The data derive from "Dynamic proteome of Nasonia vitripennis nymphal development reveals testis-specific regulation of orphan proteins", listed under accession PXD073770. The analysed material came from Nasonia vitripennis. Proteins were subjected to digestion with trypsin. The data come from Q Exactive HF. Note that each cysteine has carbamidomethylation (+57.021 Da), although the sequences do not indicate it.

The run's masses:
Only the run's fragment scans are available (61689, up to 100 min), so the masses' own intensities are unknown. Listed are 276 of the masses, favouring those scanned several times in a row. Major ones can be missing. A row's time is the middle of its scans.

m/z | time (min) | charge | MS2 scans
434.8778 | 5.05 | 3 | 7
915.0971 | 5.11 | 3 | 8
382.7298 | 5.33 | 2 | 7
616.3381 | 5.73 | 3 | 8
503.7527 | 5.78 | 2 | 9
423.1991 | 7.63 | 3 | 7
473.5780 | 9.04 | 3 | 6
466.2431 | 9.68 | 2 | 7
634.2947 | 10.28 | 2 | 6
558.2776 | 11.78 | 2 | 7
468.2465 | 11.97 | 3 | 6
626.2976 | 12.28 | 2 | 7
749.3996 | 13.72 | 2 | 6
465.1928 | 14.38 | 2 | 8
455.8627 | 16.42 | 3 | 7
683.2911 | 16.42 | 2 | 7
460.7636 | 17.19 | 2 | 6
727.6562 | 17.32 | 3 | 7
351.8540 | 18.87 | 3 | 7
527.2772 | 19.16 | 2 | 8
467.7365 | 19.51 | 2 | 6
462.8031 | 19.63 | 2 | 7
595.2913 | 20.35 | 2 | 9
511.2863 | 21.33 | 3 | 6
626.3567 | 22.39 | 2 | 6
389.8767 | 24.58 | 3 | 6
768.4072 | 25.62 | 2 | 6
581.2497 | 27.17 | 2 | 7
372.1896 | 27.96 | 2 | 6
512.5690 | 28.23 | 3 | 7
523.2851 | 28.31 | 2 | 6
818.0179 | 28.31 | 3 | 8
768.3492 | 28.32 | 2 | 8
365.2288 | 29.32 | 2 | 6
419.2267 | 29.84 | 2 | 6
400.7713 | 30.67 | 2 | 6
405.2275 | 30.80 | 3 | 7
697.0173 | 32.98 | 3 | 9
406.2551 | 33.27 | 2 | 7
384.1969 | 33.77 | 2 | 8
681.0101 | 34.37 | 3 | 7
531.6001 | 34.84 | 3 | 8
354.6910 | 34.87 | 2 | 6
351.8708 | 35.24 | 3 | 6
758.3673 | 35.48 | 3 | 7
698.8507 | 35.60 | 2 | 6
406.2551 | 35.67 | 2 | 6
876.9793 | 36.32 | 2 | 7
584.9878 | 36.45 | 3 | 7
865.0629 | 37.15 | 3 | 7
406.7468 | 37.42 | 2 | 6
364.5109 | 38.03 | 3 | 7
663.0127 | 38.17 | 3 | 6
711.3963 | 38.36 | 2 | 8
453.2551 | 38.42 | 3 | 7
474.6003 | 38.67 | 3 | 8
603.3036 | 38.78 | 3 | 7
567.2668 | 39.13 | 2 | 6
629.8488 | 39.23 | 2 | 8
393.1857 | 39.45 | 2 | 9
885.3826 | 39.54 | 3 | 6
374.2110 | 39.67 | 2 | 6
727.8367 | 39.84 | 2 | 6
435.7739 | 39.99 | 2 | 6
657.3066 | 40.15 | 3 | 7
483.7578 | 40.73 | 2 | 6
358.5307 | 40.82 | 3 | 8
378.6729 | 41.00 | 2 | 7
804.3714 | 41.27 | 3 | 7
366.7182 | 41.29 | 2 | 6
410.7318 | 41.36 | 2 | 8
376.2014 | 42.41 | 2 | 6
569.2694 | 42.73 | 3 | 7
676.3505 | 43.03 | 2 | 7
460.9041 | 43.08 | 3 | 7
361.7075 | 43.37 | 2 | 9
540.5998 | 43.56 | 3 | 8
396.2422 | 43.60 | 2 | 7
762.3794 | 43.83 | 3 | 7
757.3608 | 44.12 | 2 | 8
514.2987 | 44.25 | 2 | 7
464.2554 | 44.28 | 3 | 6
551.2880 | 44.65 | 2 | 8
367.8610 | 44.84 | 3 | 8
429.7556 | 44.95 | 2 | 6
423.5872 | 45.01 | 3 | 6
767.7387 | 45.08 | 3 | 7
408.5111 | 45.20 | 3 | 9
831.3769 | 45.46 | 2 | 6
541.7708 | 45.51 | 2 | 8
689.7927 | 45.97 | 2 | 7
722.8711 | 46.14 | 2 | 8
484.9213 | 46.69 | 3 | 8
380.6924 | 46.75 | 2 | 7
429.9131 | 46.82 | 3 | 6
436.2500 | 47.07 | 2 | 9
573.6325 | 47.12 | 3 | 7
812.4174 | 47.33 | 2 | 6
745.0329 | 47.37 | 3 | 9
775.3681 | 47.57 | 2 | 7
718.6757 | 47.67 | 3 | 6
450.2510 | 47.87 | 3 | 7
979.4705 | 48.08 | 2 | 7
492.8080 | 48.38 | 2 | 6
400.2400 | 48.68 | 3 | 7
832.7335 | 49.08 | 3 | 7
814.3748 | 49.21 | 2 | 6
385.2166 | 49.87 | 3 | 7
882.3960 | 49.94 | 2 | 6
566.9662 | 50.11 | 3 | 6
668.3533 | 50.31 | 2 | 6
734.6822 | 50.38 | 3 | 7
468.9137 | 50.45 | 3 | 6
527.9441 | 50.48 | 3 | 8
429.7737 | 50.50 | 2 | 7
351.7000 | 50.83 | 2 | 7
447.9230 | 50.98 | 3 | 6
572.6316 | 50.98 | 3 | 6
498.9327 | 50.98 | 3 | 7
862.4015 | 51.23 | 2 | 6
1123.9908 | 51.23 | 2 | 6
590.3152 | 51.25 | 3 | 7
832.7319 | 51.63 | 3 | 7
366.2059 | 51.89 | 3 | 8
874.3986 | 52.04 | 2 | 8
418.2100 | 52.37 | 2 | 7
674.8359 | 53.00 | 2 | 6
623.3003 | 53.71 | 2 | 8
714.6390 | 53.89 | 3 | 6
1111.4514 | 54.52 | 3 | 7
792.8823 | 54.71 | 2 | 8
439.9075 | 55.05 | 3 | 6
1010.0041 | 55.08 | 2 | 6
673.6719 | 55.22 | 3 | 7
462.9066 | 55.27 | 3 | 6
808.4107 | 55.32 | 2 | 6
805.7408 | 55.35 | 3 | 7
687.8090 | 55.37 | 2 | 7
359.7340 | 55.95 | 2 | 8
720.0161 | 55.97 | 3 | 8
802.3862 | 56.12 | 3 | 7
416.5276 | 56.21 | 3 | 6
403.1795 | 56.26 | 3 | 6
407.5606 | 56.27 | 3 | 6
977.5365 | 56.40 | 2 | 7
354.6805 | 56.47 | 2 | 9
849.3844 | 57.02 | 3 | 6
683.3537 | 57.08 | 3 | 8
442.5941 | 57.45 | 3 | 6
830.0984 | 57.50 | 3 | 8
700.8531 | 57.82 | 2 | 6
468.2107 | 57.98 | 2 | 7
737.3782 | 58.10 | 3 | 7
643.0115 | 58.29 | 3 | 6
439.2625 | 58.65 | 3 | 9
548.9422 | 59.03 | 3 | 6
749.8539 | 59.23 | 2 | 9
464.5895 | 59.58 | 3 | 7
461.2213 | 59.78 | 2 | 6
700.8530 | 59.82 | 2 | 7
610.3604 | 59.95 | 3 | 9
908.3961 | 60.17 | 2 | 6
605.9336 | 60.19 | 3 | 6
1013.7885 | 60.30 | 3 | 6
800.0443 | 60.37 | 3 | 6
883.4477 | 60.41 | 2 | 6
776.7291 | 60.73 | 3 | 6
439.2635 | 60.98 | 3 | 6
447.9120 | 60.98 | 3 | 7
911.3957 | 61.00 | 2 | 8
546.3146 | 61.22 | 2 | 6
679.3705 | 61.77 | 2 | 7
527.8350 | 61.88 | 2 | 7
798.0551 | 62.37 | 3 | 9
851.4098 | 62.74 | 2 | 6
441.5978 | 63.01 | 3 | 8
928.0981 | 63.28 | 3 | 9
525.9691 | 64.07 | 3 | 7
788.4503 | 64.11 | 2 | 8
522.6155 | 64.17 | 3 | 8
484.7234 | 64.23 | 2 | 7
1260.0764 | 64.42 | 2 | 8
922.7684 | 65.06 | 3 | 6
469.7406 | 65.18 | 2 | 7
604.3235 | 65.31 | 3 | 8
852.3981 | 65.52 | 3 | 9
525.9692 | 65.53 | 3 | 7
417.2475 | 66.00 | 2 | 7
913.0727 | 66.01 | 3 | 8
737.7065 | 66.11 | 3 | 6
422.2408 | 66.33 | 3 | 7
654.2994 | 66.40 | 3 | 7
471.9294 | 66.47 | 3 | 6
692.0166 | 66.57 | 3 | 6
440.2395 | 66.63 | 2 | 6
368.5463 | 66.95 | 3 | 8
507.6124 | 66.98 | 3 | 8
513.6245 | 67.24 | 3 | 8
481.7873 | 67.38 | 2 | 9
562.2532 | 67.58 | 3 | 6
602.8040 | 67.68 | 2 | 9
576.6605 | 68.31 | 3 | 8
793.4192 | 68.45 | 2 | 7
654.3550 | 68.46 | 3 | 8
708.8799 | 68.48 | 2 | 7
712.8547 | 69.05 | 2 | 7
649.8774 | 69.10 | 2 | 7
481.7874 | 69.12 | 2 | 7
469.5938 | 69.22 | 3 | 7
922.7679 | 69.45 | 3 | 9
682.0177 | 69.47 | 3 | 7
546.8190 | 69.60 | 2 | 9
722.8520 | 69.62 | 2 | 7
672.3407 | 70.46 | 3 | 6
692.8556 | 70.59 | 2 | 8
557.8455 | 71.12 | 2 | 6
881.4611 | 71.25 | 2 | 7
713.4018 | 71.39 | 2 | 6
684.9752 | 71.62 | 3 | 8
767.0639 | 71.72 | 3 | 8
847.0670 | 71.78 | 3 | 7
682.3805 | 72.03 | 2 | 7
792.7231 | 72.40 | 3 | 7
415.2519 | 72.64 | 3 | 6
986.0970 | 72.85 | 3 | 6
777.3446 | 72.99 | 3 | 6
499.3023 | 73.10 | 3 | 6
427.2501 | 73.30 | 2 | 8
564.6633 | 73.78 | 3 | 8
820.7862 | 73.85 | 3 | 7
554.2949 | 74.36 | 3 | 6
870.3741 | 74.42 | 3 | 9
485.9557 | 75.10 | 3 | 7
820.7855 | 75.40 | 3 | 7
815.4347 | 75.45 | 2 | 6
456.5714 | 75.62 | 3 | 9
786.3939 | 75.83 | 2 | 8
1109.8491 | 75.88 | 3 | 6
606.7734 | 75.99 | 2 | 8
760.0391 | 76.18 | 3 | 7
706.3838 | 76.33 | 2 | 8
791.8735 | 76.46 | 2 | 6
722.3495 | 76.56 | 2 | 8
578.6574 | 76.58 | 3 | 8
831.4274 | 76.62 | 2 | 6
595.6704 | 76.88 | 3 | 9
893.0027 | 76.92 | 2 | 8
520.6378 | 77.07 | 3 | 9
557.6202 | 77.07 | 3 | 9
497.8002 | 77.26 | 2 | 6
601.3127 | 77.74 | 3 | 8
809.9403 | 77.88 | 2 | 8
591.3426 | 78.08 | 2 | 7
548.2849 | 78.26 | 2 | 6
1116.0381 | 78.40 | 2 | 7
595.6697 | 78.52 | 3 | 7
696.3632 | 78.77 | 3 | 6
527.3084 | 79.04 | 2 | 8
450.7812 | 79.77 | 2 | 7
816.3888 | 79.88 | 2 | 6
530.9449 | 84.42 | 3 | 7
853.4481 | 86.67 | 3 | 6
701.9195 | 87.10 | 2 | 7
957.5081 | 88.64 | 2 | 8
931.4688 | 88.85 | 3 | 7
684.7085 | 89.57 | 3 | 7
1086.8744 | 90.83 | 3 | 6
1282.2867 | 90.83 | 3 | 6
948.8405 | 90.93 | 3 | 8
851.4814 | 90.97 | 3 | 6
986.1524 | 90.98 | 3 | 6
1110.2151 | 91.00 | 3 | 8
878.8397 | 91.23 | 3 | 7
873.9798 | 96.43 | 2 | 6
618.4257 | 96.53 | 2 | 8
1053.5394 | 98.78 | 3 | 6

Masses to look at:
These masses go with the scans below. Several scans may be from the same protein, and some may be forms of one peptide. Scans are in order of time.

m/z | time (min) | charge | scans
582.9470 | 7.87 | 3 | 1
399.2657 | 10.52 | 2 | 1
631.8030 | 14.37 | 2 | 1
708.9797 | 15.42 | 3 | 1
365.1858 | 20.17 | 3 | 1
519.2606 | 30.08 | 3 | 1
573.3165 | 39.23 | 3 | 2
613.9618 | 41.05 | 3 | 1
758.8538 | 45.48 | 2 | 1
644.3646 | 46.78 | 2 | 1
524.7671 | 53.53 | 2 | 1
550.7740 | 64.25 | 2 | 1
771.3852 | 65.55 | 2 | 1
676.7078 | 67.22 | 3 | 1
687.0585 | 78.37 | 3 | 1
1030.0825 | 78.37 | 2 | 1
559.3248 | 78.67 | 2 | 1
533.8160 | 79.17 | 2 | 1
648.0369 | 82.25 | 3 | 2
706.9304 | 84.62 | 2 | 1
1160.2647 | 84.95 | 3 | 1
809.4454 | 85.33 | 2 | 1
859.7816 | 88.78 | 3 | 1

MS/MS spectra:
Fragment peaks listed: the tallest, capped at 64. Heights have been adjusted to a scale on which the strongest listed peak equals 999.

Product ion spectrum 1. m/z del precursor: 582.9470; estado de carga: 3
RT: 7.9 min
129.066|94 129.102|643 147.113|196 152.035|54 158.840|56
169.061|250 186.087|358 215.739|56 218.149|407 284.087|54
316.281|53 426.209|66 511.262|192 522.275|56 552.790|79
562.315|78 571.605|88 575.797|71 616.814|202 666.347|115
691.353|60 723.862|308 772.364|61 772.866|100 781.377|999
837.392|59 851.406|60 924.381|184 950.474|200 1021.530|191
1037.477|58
Candidate: GQDDVQRQEESKEAK
Match probability: 99%
From: Prefoldin subunit 2 (100113907, A0A7M7GB15)
Peak assignments:
- 147.113: y1
- 218.149: y2
- 562.315: y5
- 691.353: y6
- 552.790: y9²⁺
- 616.814: y10²⁺
- 666.347: y11²⁺
- 723.862: y12²⁺
- 781.377: y13²⁺
- 186.087: b2
- 129.102: y1-H2O
- 772.364: y13-H2O²⁺
- 772.866: y13-NH3²⁺
- 169.061: b2-NH3
- 284.087: b3-NH3

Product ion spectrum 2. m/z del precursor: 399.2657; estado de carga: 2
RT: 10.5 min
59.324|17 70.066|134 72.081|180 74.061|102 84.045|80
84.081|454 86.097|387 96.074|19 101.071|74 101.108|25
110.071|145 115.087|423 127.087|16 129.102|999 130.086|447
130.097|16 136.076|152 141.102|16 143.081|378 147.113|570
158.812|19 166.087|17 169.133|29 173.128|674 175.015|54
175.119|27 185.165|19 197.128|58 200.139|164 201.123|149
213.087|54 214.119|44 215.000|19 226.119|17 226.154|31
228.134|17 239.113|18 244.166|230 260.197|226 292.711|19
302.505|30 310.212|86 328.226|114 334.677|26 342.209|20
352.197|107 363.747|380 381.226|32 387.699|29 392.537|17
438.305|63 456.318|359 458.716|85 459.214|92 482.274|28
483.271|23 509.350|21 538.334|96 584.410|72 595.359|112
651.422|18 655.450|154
Candidate: AAAKPVLK
Match probability: 99%
From: Prefoldin subunit 2 (100113907, A0A7M7GB15)
Peak assignments:
- 147.113: y1
- 260.197: y2
- 456.318: y4
- 584.410: y5
- 292.711: y5²⁺
- 655.450: y6
- 328.226: y6²⁺
- 363.747: y7²⁺
- 143.081: b2
- 214.119: b3
- 342.209: b4
- 538.334: b6
- 651.422: b7
- 129.102: y1-H2O
- 130.086: y1-NH3
- 438.305: y4-H2O
- 115.087: a2
- 169.133: internal PV-CO
- 197.128: internal PV
- 200.139: internal AK
- 226.154: internal KP
- 310.212: internal PVL
- 70.066: P immonium
- 72.081: V immonium
- 84.081: K-NH3 immonium
- 86.097: L/I immonium
- 101.108: K immonium

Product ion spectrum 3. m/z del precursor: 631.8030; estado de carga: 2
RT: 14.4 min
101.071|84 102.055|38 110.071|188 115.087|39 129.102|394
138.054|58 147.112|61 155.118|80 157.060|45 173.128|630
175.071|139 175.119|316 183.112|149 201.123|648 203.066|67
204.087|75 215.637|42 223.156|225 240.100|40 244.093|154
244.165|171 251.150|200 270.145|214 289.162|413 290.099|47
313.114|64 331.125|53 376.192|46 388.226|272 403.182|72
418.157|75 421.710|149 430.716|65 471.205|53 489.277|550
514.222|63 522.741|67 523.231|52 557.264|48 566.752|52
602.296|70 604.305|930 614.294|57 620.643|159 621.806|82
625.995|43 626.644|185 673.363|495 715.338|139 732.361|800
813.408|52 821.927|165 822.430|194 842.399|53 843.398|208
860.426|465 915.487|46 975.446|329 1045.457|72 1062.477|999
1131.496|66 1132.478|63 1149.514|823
Candidate: ISSDQQDTVNR
Match probability: 99%
From: RRM domain-containing protein (A0A7M7M249)
Peak assignments:
- 175.119: y1
- 289.162: y2
- 388.226: y3
- 489.277: y4
- 604.305: y5
- 732.361: y6
- 860.426: y7
- 430.716: y7²⁺
- 975.446: y8
- 1062.477: y9
- 1149.514: y10
- 201.123: b2
- 403.182: b4
- 715.338: y6-NH3
- 843.398: y7-NH3
- 421.710: y7-H2O²⁺
- 1045.457: y9-NH3
- 522.741: y9-H2O²⁺
- 523.231: y9-NH3²⁺
- 1131.496: y10-H2O
- 1132.478: y10-NH3
- 566.752: y10-NH3²⁺
- 183.112: b2-H2O
- 270.145: b3-H2O
- 173.128: a2
- 157.060: internal SS-H2O
- 175.071: internal SS
- 203.066: internal SD
- 244.093: internal DQ
- 290.099: internal SSD
- 313.114: internal SDQ-H2O
- 331.125: internal SDQ
- 418.157: internal SSDQ
- 101.071: Q immonium

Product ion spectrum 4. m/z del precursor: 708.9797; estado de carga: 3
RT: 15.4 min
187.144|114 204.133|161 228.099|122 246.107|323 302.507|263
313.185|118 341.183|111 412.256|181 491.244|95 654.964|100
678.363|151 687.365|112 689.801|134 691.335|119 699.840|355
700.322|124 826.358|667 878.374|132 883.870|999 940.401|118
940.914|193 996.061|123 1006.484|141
Candidate: SGTLDGSEEQDKSANDSAEGK
Match probability: 90%
From: Uncharacterized protein (100678448, A0A7M7LNY1)
Peak assignments:
- 204.133: y2
- 491.244: y5
- 878.374: y9
- 1006.484: y10
- 689.801: y13²⁺
- 826.358: y16²⁺
- 883.870: y17²⁺
- 940.401: y18²⁺
- 246.107: b3
- 228.099: b3-H2O
- 341.183: b4-H2O

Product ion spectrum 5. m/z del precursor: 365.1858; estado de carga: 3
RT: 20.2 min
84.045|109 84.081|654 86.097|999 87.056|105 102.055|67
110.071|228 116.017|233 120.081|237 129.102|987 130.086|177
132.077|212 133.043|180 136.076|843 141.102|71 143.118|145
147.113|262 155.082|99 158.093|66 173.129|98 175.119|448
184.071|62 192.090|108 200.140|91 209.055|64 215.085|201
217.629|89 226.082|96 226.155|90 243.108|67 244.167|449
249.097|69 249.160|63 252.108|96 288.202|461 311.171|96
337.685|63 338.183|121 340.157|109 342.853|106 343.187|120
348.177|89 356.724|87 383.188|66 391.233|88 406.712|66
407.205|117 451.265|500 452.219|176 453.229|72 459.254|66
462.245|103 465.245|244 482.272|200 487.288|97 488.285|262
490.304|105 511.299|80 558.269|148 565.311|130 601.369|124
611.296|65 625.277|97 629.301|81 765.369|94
Candidate: EAKPGCYLR
Match probability: 90%
From: Uncharacterized protein (100115498, A0A7M7G4W2)
Peak assignments:
- 175.119: y1
- 288.202: y2
- 451.265: y3
- 611.296: y4
- 765.369: y6
- 383.188: y6²⁺
- 158.093: y1-NH3
- 311.171: b3-H2O
- 465.245: b5-H2O
- 625.277: b6-H2O
- 102.055: a1
- 84.045: E-H2O immonium
- 84.081: K-NH3 immonium
- 86.097: L/I immonium
- 133.043: C(cam) immonium
- 136.076: Y immonium

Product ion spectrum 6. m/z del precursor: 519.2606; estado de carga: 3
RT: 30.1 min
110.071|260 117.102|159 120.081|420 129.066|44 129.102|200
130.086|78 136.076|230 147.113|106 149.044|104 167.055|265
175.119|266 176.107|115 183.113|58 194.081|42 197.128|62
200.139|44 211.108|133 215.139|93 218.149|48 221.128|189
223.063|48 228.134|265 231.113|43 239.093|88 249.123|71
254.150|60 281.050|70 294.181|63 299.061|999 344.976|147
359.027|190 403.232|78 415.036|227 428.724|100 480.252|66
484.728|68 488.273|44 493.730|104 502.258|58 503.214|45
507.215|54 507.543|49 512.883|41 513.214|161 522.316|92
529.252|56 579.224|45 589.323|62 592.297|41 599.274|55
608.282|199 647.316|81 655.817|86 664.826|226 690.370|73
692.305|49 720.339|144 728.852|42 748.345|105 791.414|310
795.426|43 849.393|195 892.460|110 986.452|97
Candidate: VQISAAHTTEDIDR
Match probability: 99%
From: 2-amino-3-ketobutyrate coenzyme A ligase, mitochondrial (100121329, A0A7M7G9W3)
Peak assignments:
- 175.119: y1
- 403.232: y3
- 748.345: y6
- 849.393: y7
- 986.452: y8
- 493.730: y8²⁺
- 529.252: y9²⁺
- 608.282: y11²⁺
- 664.826: y12²⁺
- 728.852: y13²⁺
- 228.134: b2
- 484.728: y8-H2O²⁺
- 599.274: y11-H2O²⁺
- 655.817: y12-H2O²⁺
- 720.339: y13-NH3²⁺
- 211.108: b2-NH3
- 892.460: b9-NH3
- 200.139: a2
- 110.071: H immonium

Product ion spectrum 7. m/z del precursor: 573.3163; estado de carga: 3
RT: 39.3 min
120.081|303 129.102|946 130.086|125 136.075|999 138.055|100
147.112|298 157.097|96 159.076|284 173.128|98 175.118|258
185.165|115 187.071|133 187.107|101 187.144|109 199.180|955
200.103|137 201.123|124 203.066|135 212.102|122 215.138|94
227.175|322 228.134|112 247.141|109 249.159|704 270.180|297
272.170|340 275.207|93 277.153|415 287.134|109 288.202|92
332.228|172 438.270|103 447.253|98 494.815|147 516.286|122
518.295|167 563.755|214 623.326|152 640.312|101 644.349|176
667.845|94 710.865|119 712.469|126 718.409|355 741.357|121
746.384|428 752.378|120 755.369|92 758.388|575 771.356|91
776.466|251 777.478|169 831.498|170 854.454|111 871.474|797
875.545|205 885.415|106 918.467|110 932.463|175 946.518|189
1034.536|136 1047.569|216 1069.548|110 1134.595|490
Candidate: IIASAQSTDISLADGKK
Match probability: 99%
From: 2-amino-3-ketobutyrate coenzyme A ligase, mitochondrial (100121329, A0A7M7G9W3)
Peak assignments:
- 147.112: y1
- 275.207: y2
- 332.228: y3
- 447.253: y4
- 518.295: y5
- 718.409: y7
- 831.498: y8
- 946.518: y9
- 1047.569: y10
- 1134.595: y11
- 710.865: y14²⁺
- 746.384: y15²⁺
- 227.175: b2
- 129.102: y1-H2O
- 130.086: y1-NH3
- 438.270: b5-H2O
- 1069.548: b11-H2O
- 199.180: a2
- 287.134: internal SAQ

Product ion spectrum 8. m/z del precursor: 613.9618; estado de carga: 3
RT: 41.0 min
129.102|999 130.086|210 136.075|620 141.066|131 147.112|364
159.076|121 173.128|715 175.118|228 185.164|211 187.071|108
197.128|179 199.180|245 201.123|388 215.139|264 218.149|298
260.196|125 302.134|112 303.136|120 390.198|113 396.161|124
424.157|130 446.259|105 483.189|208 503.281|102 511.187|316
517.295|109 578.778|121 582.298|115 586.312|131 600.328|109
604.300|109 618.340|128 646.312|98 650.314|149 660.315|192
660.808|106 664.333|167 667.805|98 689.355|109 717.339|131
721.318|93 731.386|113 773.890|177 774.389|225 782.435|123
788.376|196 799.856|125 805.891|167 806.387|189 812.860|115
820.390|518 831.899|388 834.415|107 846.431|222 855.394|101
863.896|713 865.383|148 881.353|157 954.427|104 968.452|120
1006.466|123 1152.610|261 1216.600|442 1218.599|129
Candidate: ISGDNHPICPVM[Oxidation]LGDAK
Match probability: 99%
From: 2-amino-3-ketobutyrate coenzyme A ligase, mitochondrial (100121329, A0A7M7G9W3)
Peak assignments:
- 147.112: y1
- 218.149: y2
- 390.198: y4
- 503.281: y5
- 650.314: y6
- 846.431: y8
- 1006.466: y9
- 1216.600: y11
- 863.896: y16²⁺
- 201.123: b2
- 721.318: b7
- 834.415: b8
- 129.102: y1-H2O
- 130.086: y1-NH3
- 782.435: y8-CH4SO
- 1152.610: y11-CH4SO
- 831.899: y16-CH4SO²⁺
- 717.339: b13-NH3²⁺
- 173.128: a2
- 424.157: internal GDNH

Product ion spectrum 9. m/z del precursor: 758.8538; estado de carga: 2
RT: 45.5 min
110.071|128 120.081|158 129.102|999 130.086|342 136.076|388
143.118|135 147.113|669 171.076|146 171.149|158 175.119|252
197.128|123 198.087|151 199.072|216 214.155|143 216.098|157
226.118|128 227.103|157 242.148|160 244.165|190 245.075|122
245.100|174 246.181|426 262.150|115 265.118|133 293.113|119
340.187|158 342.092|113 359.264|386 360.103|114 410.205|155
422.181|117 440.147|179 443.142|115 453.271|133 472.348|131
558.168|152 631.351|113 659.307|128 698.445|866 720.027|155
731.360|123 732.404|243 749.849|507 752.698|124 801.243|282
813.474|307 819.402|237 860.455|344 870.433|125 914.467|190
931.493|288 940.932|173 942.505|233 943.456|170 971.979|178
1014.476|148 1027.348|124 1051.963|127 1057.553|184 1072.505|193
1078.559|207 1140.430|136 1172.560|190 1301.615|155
Candidate: QSEDDEDPEIIVK
Match probability: 99%
From: RRM domain-containing protein (A0A7M7M249)
Peak assignments:
- 147.113: y1
- 246.181: y2
- 359.264: y3
- 472.348: y4
- 698.445: y6
- 813.474: y7
- 942.505: y8
- 1057.553: y9
- 1172.560: y10
- 1301.615: y11
- 216.098: b2
- 129.102: y1-H2O
- 130.086: y1-NH3
- 198.087: b2-H2O
- 199.072: b2-NH3
- 443.142: b4-NH3
- 558.168: b5-NH3
- 801.243: b7-H2O
- 1027.348: b9-H2O
- 1140.430: b10-H2O
- 749.849: prec-H2O²⁺
- 227.103: internal PE
- 245.075: internal ED
- 340.187: internal PEI
- 342.092: internal EDD-H2O
- 360.103: internal EDD
- 453.271: internal PEII

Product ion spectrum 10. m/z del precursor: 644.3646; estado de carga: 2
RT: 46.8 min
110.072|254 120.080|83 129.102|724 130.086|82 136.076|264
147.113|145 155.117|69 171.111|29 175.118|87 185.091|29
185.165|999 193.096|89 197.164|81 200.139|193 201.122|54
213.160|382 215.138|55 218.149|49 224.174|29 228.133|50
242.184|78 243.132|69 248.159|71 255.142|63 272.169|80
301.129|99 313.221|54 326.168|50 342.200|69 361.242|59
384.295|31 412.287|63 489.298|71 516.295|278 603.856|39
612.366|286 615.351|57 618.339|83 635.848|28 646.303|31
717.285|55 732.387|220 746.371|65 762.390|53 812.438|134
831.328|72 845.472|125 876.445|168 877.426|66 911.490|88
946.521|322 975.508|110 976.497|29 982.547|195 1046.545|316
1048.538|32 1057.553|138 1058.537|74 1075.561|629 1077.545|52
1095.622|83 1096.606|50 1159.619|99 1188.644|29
Candidate: VIETLNEQLTK
Match probability: 99%
From: Prefoldin subunit 2 (100113907, A0A7M7GB15)
Peak assignments:
- 147.113: y1
- 248.159: y2
- 361.242: y3
- 489.298: y4
- 618.339: y5
- 732.387: y6
- 845.472: y7
- 946.521: y8
- 1075.561: y9
- 1188.644: y10
- 213.160: b2
- 342.200: b3
- 129.102: y1-H2O
- 130.086: y1-NH3
- 1057.553: y9-H2O
- 1058.537: y9-NH3
- 185.165: a2
- 635.848: prec-NH3²⁺
- 200.139: internal LN-CO
- 215.138: internal TL
- 228.133: internal LN
- 243.132: internal IE

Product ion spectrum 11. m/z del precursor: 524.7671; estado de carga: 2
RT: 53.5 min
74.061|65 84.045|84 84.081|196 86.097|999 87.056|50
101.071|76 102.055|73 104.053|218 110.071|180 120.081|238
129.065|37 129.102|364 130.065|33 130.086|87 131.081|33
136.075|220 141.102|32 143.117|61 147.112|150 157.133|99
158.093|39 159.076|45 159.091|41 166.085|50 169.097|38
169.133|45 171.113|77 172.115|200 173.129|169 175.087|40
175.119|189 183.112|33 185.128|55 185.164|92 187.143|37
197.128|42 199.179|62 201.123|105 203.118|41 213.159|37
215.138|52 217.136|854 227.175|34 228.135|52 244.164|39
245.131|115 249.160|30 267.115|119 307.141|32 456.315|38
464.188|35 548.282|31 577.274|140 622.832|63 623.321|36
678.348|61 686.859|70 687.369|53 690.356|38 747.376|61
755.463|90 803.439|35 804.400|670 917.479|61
Candidate: MIGGILCER
Match probability: 99%
From: Prefoldin subunit 2 (100113907, A0A7M7GB15)
Peak assignments:
- 175.119: y1
- 464.188: y3
- 577.274: y4
- 690.356: y5
- 747.376: y6
- 804.400: y7
- 917.479: y8
- 245.131: b2
- 158.093: y1-NH3
- 217.136: a2
- 143.117: internal IG-CO
- 171.113: internal IG
- 199.179: internal IL-CO
- 227.175: internal IL
- 228.135: internal IGG
- 84.045: E-H2O immonium
- 86.097: L/I immonium
- 102.055: E immonium
- 104.053: M immonium

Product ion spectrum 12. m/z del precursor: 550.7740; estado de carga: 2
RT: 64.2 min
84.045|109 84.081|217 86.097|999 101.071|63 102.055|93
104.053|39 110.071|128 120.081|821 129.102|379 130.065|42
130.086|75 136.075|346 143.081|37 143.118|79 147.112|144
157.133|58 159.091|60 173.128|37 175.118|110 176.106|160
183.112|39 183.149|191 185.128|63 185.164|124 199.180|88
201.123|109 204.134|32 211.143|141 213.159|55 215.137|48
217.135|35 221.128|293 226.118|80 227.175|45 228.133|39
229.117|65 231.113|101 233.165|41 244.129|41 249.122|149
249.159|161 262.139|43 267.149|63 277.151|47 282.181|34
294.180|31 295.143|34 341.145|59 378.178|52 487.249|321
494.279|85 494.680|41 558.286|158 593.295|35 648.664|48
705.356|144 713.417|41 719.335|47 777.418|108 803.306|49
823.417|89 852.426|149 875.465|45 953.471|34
Candidate: FTFFAPQDK
Match probability: 99%
From: FAS1 domain-containing protein (A0A7M7IPR5)
Peak assignments:
- 147.112: y1
- 262.139: y2
- 487.249: y4
- 244.129: y4²⁺
- 558.286: y5
- 705.356: y6
- 852.426: y7
- 953.471: y8
- 249.122: b2
- 129.102: y1-H2O
- 130.086: y1-NH3
- 231.113: b2-H2O
- 378.178: b3-H2O
- 221.128: a2
- 341.145: internal PQD
- 84.045: Q-NH3 immonium
- 84.081: K-NH3 immonium
- 101.071: Q immonium
- 120.081: F immonium

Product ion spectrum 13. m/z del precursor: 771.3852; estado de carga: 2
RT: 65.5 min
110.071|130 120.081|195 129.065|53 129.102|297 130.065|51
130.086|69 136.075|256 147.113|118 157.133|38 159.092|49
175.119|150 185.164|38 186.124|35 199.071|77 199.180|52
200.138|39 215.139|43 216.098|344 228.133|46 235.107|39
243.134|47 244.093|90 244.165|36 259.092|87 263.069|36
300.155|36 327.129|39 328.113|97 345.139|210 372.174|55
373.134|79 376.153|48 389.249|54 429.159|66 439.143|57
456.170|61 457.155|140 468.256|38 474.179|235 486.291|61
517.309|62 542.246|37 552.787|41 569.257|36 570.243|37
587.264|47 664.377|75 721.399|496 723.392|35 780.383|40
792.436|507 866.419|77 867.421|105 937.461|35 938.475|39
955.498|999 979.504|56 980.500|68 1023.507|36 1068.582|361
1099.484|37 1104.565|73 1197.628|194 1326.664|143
Candidate: TNEEIYAGFQTLR
Match probability: 99%
From: Prefoldin subunit 2 (100113907, A0A7M7GB15)
Peak assignments:
- 175.119: y1
- 389.249: y3
- 517.309: y4
- 664.377: y5
- 721.399: y6
- 792.436: y7
- 955.498: y8
- 1068.582: y9
- 1197.628: y10
- 1326.664: y11
- 216.098: b2
- 345.139: b3
- 474.179: b4
- 587.264: b5
- 938.475: y8-NH3
- 199.071: b2-NH3
- 327.129: b3-H2O
- 328.113: b3-NH3
- 456.170: b4-H2O
- 457.155: b4-NH3
- 569.257: b5-H2O
- 570.243: b5-NH3
- 129.065: internal AG
- 215.139: internal TL
- 235.107: internal YA
- 243.134: internal EI
- 244.093: internal NE
- 259.092: internal EE
- 372.174: internal EEI
- 373.134: internal NEE
- 120.081: F immonium
- 136.075: Y immonium

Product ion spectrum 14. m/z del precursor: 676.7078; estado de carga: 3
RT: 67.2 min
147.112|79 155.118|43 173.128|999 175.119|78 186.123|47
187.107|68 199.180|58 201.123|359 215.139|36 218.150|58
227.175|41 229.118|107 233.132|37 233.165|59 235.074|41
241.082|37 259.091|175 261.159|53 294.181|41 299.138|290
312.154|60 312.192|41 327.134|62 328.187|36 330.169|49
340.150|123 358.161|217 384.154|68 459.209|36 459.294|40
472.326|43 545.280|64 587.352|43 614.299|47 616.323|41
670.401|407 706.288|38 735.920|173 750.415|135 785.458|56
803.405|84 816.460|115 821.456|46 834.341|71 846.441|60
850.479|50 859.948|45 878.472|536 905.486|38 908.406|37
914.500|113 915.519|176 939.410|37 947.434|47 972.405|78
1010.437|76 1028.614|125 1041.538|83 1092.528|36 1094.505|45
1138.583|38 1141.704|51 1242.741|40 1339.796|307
Candidate: TVEEVMPTLLVNKDQLAK
Match probability: 99%
From: Prefoldin subunit 2 (100113907, A0A7M7GB15)
Peak assignments:
- 147.112: y1
- 218.150: y2
- 459.294: y4
- 816.460: y7
- 915.519: y8
- 1028.614: y9
- 1141.704: y10
- 1242.741: y11
- 1339.796: y12
- 670.401: y12²⁺
- 735.920: y13²⁺
- 785.458: y14²⁺
- 914.500: y16²⁺
- 201.123: b2
- 330.169: b3
- 459.209: b4
- 905.486: y16-H2O²⁺
- 312.154: b3-H2O
- 173.128: a2
- 199.180: internal LL-CO
- 215.139: internal TL
- 227.175: internal LL
- 229.118: internal VE
- 241.082: internal EE-H2O
- 259.091: internal EE
- 294.181: internal PTL-H2O
- 312.192: internal PTL
- 340.150: internal VEE-H2O
- 358.161: internal VEE

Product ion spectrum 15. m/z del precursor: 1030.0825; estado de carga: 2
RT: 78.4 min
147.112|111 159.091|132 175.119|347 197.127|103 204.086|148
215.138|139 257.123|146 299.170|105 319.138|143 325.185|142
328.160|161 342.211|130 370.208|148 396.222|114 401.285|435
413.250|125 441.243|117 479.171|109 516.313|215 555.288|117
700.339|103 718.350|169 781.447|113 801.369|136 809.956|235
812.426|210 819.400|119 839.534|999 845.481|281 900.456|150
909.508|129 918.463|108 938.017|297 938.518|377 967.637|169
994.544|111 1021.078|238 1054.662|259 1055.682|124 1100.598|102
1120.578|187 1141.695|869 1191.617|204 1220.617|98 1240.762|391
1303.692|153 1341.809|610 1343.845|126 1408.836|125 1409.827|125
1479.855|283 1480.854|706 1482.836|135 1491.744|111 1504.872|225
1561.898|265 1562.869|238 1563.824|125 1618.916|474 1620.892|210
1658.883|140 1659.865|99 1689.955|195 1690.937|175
Candidate: ALGGAAGGYTVSSKPLIDLLR
Match probability: 99%
From: 2-amino-3-ketobutyrate coenzyme A ligase, mitochondrial (100121329, A0A7M7G9W3)
Peak assignments:
- 175.119: y1
- 401.285: y3
- 516.313: y4
- 839.534: y7
- 967.637: y8
- 1054.662: y9
- 1141.695: y10
- 1240.762: y11
- 1341.809: y12
- 1504.872: y13
- 1561.898: y14
- 781.447: y14²⁺
- 1618.916: y15
- 809.956: y15²⁺
- 1689.955: y16
- 845.481: y16²⁺
- 909.508: y18²⁺
- 938.017: y19²⁺
- 299.170: b4
- 370.208: b5
- 441.243: b6
- 555.288: b8
- 718.350: b9
- 819.400: b10
- 918.463: b11
- 1220.617: b14
- 1658.883: b18
- 700.339: b9-H2O
- 900.456: b11-H2O
- 342.211: a5
- 413.250: a6
- 1021.078: prec-H2O²⁺
- 257.123: internal GGAA
- 938.518: y19²⁺ 13C

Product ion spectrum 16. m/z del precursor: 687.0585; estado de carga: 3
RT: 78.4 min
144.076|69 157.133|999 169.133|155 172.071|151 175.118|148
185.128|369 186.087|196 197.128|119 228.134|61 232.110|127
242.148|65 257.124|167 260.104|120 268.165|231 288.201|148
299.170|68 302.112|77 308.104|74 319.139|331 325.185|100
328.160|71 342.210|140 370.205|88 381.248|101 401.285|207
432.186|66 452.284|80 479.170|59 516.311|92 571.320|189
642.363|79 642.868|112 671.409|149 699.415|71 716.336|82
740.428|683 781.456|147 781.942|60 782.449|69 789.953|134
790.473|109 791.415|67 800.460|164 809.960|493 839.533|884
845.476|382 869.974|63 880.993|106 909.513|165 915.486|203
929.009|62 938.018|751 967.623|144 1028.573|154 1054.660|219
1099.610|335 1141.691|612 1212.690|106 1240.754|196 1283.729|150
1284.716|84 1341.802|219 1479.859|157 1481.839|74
Same neutral mass as scan 15, at another charge and at about the same time. Shared peaks include scan 15's y10, y11, y12, y14²⁺, y15²⁺, y16²⁺, y18²⁺ and y19²⁺.
Candidate: ALGGAAGGYTVSSKPLIDLLR
Match probability: 99%
From: 2-amino-3-ketobutyrate coenzyme A ligase, mitochondrial (100121329, A0A7M7G9W3)
Peak assignments:
- 175.118: y1
- 288.201: y2
- 401.285: y3
- 516.311: y4
- 839.533: y7
- 967.623: y8
- 1054.660: y9
- 1141.691: y10
- 1240.754: y11
- 1341.802: y12
- 671.409: y12²⁺
- 781.456: y14²⁺
- 809.960: y15²⁺
- 845.476: y16²⁺
- 880.993: y17²⁺
- 909.513: y18²⁺
- 938.018: y19²⁺
- 185.128: b2
- 242.148: b3
- 299.170: b4
- 370.205: b5
- 929.009: y19-H2O²⁺
- 157.133: a2
- 342.210: a5
- 186.087: internal GGA
- 228.134: internal LGG
- 257.124: internal GGAA
Apparently also in the isolation window: NGFCVPVAIALDTKGPEIR [z=3] - b2 172.071, b3 319.139, b4 479.170, y5 571.320, y6 699.415, y7 800.460, y8 915.486, y9 1028.573, y10 1099.610, y11 1212.690, y12 1283.729

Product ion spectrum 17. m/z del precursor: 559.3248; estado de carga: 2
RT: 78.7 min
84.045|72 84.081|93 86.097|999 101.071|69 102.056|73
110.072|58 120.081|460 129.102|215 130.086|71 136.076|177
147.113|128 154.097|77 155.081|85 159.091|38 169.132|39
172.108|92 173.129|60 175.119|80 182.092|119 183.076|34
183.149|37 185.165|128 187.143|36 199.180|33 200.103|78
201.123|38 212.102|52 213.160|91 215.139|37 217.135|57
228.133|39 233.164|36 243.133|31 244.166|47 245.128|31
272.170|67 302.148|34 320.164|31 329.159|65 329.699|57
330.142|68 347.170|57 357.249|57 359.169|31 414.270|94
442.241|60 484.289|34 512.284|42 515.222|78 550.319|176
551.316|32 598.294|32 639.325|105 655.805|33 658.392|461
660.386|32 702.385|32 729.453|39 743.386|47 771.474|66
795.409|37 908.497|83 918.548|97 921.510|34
Candidate: QAFLPFGPIK
Match probability: 99%
From: RRM domain-containing protein (A0A7M7M249)
Peak assignments:
- 147.113: y1
- 357.249: y3
- 414.270: y4
- 658.392: y6
- 329.699: y6²⁺
- 771.474: y7
- 918.548: y8
- 200.103: b2
- 347.170: b3
- 129.102: y1-H2O
- 130.086: y1-NH3
- 182.092: b2-H2O
- 183.076: b2-NH3
- 329.159: b3-H2O
- 330.142: b3-NH3
- 442.241: b4-H2O
- 743.386: b7-H2O
- 101.071: a1
- 172.108: a2
- 550.319: prec-H2O²⁺
- 155.081: internal GP
- 217.135: internal PF-CO
- 245.128: internal PF
- 302.148: internal PFG
- 512.284: internal PFGPI
- 84.045: Q-NH3 immonium
- 84.081: K-NH3 immonium
- 86.097: L/I immonium
- 120.081: F immonium

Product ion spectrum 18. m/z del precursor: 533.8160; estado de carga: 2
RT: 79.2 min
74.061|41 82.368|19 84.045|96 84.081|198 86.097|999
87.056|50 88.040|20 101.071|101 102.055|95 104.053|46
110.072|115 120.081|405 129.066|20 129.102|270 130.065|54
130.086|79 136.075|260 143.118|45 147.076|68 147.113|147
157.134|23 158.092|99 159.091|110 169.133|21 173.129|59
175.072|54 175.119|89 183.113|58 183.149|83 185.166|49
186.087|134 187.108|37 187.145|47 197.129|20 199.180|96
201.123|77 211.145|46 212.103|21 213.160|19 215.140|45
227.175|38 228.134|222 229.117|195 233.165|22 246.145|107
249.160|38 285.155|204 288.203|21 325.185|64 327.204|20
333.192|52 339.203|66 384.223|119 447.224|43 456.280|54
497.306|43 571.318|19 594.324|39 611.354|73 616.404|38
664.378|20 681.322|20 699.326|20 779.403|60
Candidate: NAVVINPIQV
Match probability: 99%
From: Prefoldin subunit 2 (100113907, A0A7M7GB15)
Peak assignments:
- 246.145: y2
- 456.280: y4
- 186.087: b2
- 285.155: b3
- 384.223: b4
- 497.306: b5
- 611.354: b6
- 228.134: y2-H2O
- 229.117: y2-NH3
- 594.324: b6-NH3
- 87.056: a1
- 158.092: a2
- 325.185: internal INP
- 327.204: internal VIN
- 339.203: internal PIQ
- 84.045: Q-NH3 immonium
- 86.097: L/I immonium
- 101.071: Q immonium

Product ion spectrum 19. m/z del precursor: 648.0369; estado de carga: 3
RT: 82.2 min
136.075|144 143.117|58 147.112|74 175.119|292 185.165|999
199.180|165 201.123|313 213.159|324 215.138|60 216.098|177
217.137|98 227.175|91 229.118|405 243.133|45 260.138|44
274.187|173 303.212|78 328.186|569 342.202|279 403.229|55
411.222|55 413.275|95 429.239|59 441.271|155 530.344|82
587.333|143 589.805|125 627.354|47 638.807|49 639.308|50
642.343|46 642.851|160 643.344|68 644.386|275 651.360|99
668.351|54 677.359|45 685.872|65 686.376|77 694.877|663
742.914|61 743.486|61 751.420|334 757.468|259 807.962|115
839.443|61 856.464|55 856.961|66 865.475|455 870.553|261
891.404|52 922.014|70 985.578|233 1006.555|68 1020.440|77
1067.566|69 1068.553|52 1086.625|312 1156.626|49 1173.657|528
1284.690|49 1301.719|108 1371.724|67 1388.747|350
Candidate: VIDLISQSTDLLNNLKR
Match probability: 99%
From: 2-amino-3-ketobutyrate coenzyme A ligase, mitochondrial (100121329, A0A7M7G9W3)
Peak assignments:
- 175.119: y1
- 303.212: y2
- 530.344: y4
- 644.386: y5
- 757.468: y6
- 870.553: y7
- 985.578: y8
- 1086.625: y9
- 1173.657: y10
- 587.333: y10²⁺
- 1301.719: y11
- 651.360: y11²⁺
- 1388.747: y12
- 694.877: y12²⁺
- 751.420: y13²⁺
- 807.962: y14²⁺
- 865.475: y15²⁺
- 922.014: y16²⁺
- 213.159: b2
- 328.186: b3
- 441.271: b4
- 627.354: y5-NH3
- 1156.626: y10-NH3
- 1284.690: y11-NH3
- 642.851: y11-NH3²⁺
- 1371.724: y12-NH3
- 685.872: y12-H2O²⁺
- 742.914: y13-NH3²⁺
- 856.961: y15-NH3²⁺
- 839.443: b8-NH3
- 185.165: a2
- 413.275: a4
- 199.180: internal LI-CO
- 201.123: internal IS
- 216.098: internal SQ
- 227.175: internal LI
- 229.118: internal ID
- 342.202: internal IDL
- 686.376: y12-H2O²⁺ 13C

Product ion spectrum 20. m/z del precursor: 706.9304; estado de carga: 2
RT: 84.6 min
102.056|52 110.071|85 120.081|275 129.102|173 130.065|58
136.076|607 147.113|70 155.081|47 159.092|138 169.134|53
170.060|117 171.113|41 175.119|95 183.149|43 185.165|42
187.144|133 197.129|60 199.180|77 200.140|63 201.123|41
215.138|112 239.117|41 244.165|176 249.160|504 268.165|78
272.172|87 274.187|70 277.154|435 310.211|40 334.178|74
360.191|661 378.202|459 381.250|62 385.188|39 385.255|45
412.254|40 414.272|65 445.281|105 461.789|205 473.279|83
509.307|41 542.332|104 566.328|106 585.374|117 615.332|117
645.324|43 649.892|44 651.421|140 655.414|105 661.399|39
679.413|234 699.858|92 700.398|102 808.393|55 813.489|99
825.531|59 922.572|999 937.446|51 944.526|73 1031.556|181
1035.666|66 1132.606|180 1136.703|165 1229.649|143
Candidate: YLTLPGILGAGLPK
Match probability: 99%
From: RRM domain-containing protein (A0A7M7M249)
Peak assignments:
- 147.113: y1
- 244.165: y2
- 414.272: y4
- 542.332: y6
- 655.414: y7
- 922.572: y10
- 461.789: y10²⁺
- 1136.703: y12
- 277.154: b2
- 378.202: b3
- 129.102: y1-H2O
- 360.191: b3-H2O
- 473.279: b4-H2O
- 249.160: a2
- 155.081: internal PG
- 171.113: internal GI
- 187.144: internal LT-CO
- 197.129: internal LT-H2O
- 215.138: internal LT
- 268.165: internal LPG
- 381.250: internal LPGI
- 509.307: internal PGILGA
- 136.076: Y immonium

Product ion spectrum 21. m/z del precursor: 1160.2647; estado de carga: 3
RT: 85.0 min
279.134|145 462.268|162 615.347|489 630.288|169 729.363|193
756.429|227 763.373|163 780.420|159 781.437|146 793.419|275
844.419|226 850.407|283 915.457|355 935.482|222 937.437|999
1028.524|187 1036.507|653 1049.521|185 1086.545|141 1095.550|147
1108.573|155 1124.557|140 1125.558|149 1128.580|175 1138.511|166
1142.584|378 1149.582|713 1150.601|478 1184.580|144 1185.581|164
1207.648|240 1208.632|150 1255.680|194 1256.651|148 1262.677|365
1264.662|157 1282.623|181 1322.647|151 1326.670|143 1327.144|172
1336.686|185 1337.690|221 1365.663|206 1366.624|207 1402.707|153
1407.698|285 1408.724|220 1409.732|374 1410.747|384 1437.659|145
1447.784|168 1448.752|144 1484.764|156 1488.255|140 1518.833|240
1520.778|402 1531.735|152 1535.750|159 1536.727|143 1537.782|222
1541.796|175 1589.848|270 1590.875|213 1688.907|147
Candidate: LKN[Deamidated]PPTDAISAVEFGPNSTQFLLVSSWDSTVR at M+1
Match probability: 85%
From: Mitotic checkpoint protein BUB3 (100123393, A0A7M7HHH2)
Peak assignments:
- 462.268: y4
- 763.373: y6
- 850.407: y7
- 937.437: y8
- 1036.507: y9
- 1149.582: y10
- 1262.677: y11
- 1409.732: y12
- 1537.782: y13
- 1208.632: b12
- 1337.690: b13
- 1484.764: b14
- 1541.796: b15
- 1520.778: y13-NH3
- 1410.747: y12 13C

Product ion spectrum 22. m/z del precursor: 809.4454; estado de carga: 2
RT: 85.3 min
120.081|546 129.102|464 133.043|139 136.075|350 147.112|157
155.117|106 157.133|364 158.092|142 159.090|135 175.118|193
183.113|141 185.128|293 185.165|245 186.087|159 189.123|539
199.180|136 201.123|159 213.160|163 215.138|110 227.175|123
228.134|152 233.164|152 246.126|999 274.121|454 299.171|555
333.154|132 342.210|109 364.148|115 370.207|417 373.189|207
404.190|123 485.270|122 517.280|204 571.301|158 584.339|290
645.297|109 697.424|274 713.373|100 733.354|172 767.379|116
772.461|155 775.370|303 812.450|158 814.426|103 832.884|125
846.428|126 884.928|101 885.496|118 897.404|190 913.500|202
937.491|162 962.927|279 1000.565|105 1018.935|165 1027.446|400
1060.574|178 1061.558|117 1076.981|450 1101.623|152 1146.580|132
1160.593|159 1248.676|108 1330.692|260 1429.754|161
Candidate: AINAFTDIGKELGVIG
Match probability: 99%
From: 2-amino-3-ketobutyrate coenzyme A ligase, mitochondrial (100121329, A0A7M7G9W3)
Peak assignments:
- 189.123: y2
- 772.461: y8
- 1000.565: y10
- 1101.623: y11
- 1248.676: y12
- 185.128: b2
- 299.171: b3
- 370.207: b4
- 517.280: b5
- 733.354: b7
- 846.428: b8
- 1160.593: b11
- 1330.692: b13
- 1429.754: b14
- 697.424: y7-H2O
- 157.133: a2
- 342.210: a4
- 333.154: internal NAF
- 364.148: internal FTD
- 120.081: F immonium

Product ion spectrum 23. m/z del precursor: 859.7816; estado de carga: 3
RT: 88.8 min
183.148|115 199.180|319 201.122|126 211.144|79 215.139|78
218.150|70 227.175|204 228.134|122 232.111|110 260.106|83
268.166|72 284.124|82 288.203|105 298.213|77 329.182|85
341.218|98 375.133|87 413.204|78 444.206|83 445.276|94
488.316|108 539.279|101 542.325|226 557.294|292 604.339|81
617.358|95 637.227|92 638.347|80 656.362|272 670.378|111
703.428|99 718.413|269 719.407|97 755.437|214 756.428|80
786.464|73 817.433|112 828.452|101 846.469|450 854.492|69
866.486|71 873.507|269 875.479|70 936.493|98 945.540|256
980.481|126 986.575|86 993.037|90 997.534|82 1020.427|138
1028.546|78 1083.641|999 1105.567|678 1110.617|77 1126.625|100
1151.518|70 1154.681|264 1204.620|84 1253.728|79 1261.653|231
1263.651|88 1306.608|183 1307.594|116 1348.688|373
Candidate: LIATDGVFSM[Oxidation]DGTVAPLSDIINLAK
Match probability: 90%
From: 2-amino-3-ketobutyrate coenzyme A ligase, mitochondrial (100121329, A0A7M7G9W3)
Peak assignments:
- 218.150: y2
- 445.276: y4
- 786.464: y7
- 873.507: y8
- 986.575: y9
- 1083.641: y10
- 542.325: y10²⁺
- 1154.681: y11
- 1253.728: y12
- 227.175: b2
- 298.213: b3
- 670.378: b7
- 817.433: b8
- 201.122: y2-NH3
- 1306.608: b13-H2O
- 199.180: a2
- 268.166: internal VAP
- 329.182: internal GTVA
- 341.218: internal IIN
- 413.204: internal PLSD

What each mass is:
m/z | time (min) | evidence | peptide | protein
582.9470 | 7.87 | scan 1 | GQDDVQRQEESKEAK | Prefoldin subunit 2 (A0A7M7GB15)
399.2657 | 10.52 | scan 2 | AAAKPVLK | Prefoldin subunit 2 (A0A7M7GB15)
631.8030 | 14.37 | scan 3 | ISSDQQDTVNR | RRM domain-containing protein (A0A7M7M249)
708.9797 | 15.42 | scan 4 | SGTLDGSEEQDKSANDSAEGK | Uncharacterized protein (A0A7M7LNY1)
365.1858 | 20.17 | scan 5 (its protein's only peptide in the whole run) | EAKPGCYLR | Uncharacterized protein (A0A7M7G4W2) (rests on one peptide)
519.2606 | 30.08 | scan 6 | VQISAAHTTEDIDR | 2-amino-3-ketobutyrate coenzyme A ligase, mitochondrial (A0A7M7G9W3)
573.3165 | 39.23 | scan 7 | IIASAQSTDISLADGKK | 2-amino-3-ketobutyrate coenzyme A ligase, mitochondrial (A0A7M7G9W3)
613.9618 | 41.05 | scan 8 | ISGDNHPICPVM[Oxidation]LGDAK | 2-amino-3-ketobutyrate coenzyme A ligase, mitochondrial (A0A7M7G9W3)
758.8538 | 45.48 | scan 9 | QSEDDEDPEIIVK | RRM domain-containing protein (A0A7M7M249)
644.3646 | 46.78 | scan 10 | VIETLNEQLTK | Prefoldin subunit 2 (A0A7M7GB15)
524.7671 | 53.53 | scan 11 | MIGGILCER | Prefoldin subunit 2 (A0A7M7GB15)
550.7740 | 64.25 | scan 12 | FTFFAPQDK | FAS1 domain-containing protein (A0A7M7IPR5)
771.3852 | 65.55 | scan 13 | TNEEIYAGFQTLR | Prefoldin subunit 2 (A0A7M7GB15)
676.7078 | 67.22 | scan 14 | TVEEVMPTLLVNKDQLAK | Prefoldin subunit 2 (A0A7M7GB15)
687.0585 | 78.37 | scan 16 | ALGGAAGGYTVSSKPLIDLLR | 2-amino-3-ketobutyrate coenzyme A ligase, mitochondrial (A0A7M7G9W3)
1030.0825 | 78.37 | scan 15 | ALGGAAGGYTVSSKPLIDLLR | 2-amino-3-ketobutyrate coenzyme A ligase, mitochondrial (A0A7M7G9W3)
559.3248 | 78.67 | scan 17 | QAFLPFGPIK | RRM domain-containing protein (A0A7M7M249)
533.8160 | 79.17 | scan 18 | NAVVINPIQV | Prefoldin subunit 2 (A0A7M7GB15)
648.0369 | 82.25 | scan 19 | VIDLISQSTDLLNNLKR | 2-amino-3-ketobutyrate coenzyme A ligase, mitochondrial (A0A7M7G9W3)
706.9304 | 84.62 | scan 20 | YLTLPGILGAGLPK | RRM domain-containing protein (A0A7M7M249)
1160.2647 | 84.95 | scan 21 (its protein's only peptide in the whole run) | LKN[Deamidated]PPTDAISAVEFGPNSTQFLLVSSWDSTVR at M+1 | Mitotic checkpoint protein BUB3 (A0A7M7HHH2) (rests on one peptide)
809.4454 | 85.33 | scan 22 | AINAFTDIGKELGVIG | 2-amino-3-ketobutyrate coenzyme A ligase, mitochondrial (A0A7M7G9W3)
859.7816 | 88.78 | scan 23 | LIATDGVFSM[Oxidation]DGTVAPLSDIINLAK | 2-amino-3-ketobutyrate coenzyme A ligase, mitochondrial (A0A7M7G9W3)

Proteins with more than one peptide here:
- Scans 1, 2, 10, 11, 13, 14 and 18: 7 peptides of Prefoldin subunit 2 (100113907, A0A7M7GB15). These scans cover residues 7-14, 18-30, 69-106, 124-138 and 140-149 of its 149 residues.
- Scans 3, 9, 17 and 20: 4 peptides of RRM domain-containing protein (A0A7M7M249). These scans cover residues 55-79, 140-149 and 548-560 of its 605 residues.
- Scans 6, 7, 8, 15, 16, 19, 22 and 23: 7 peptides of 2-amino-3-ketobutyrate coenzyme A ligase, mitochondrial (100121329, A0A7M7G9W3). These scans cover residues 42-58, 190-214, 258-278, 301-317, 333-349 and 382-411 of its 411 residues.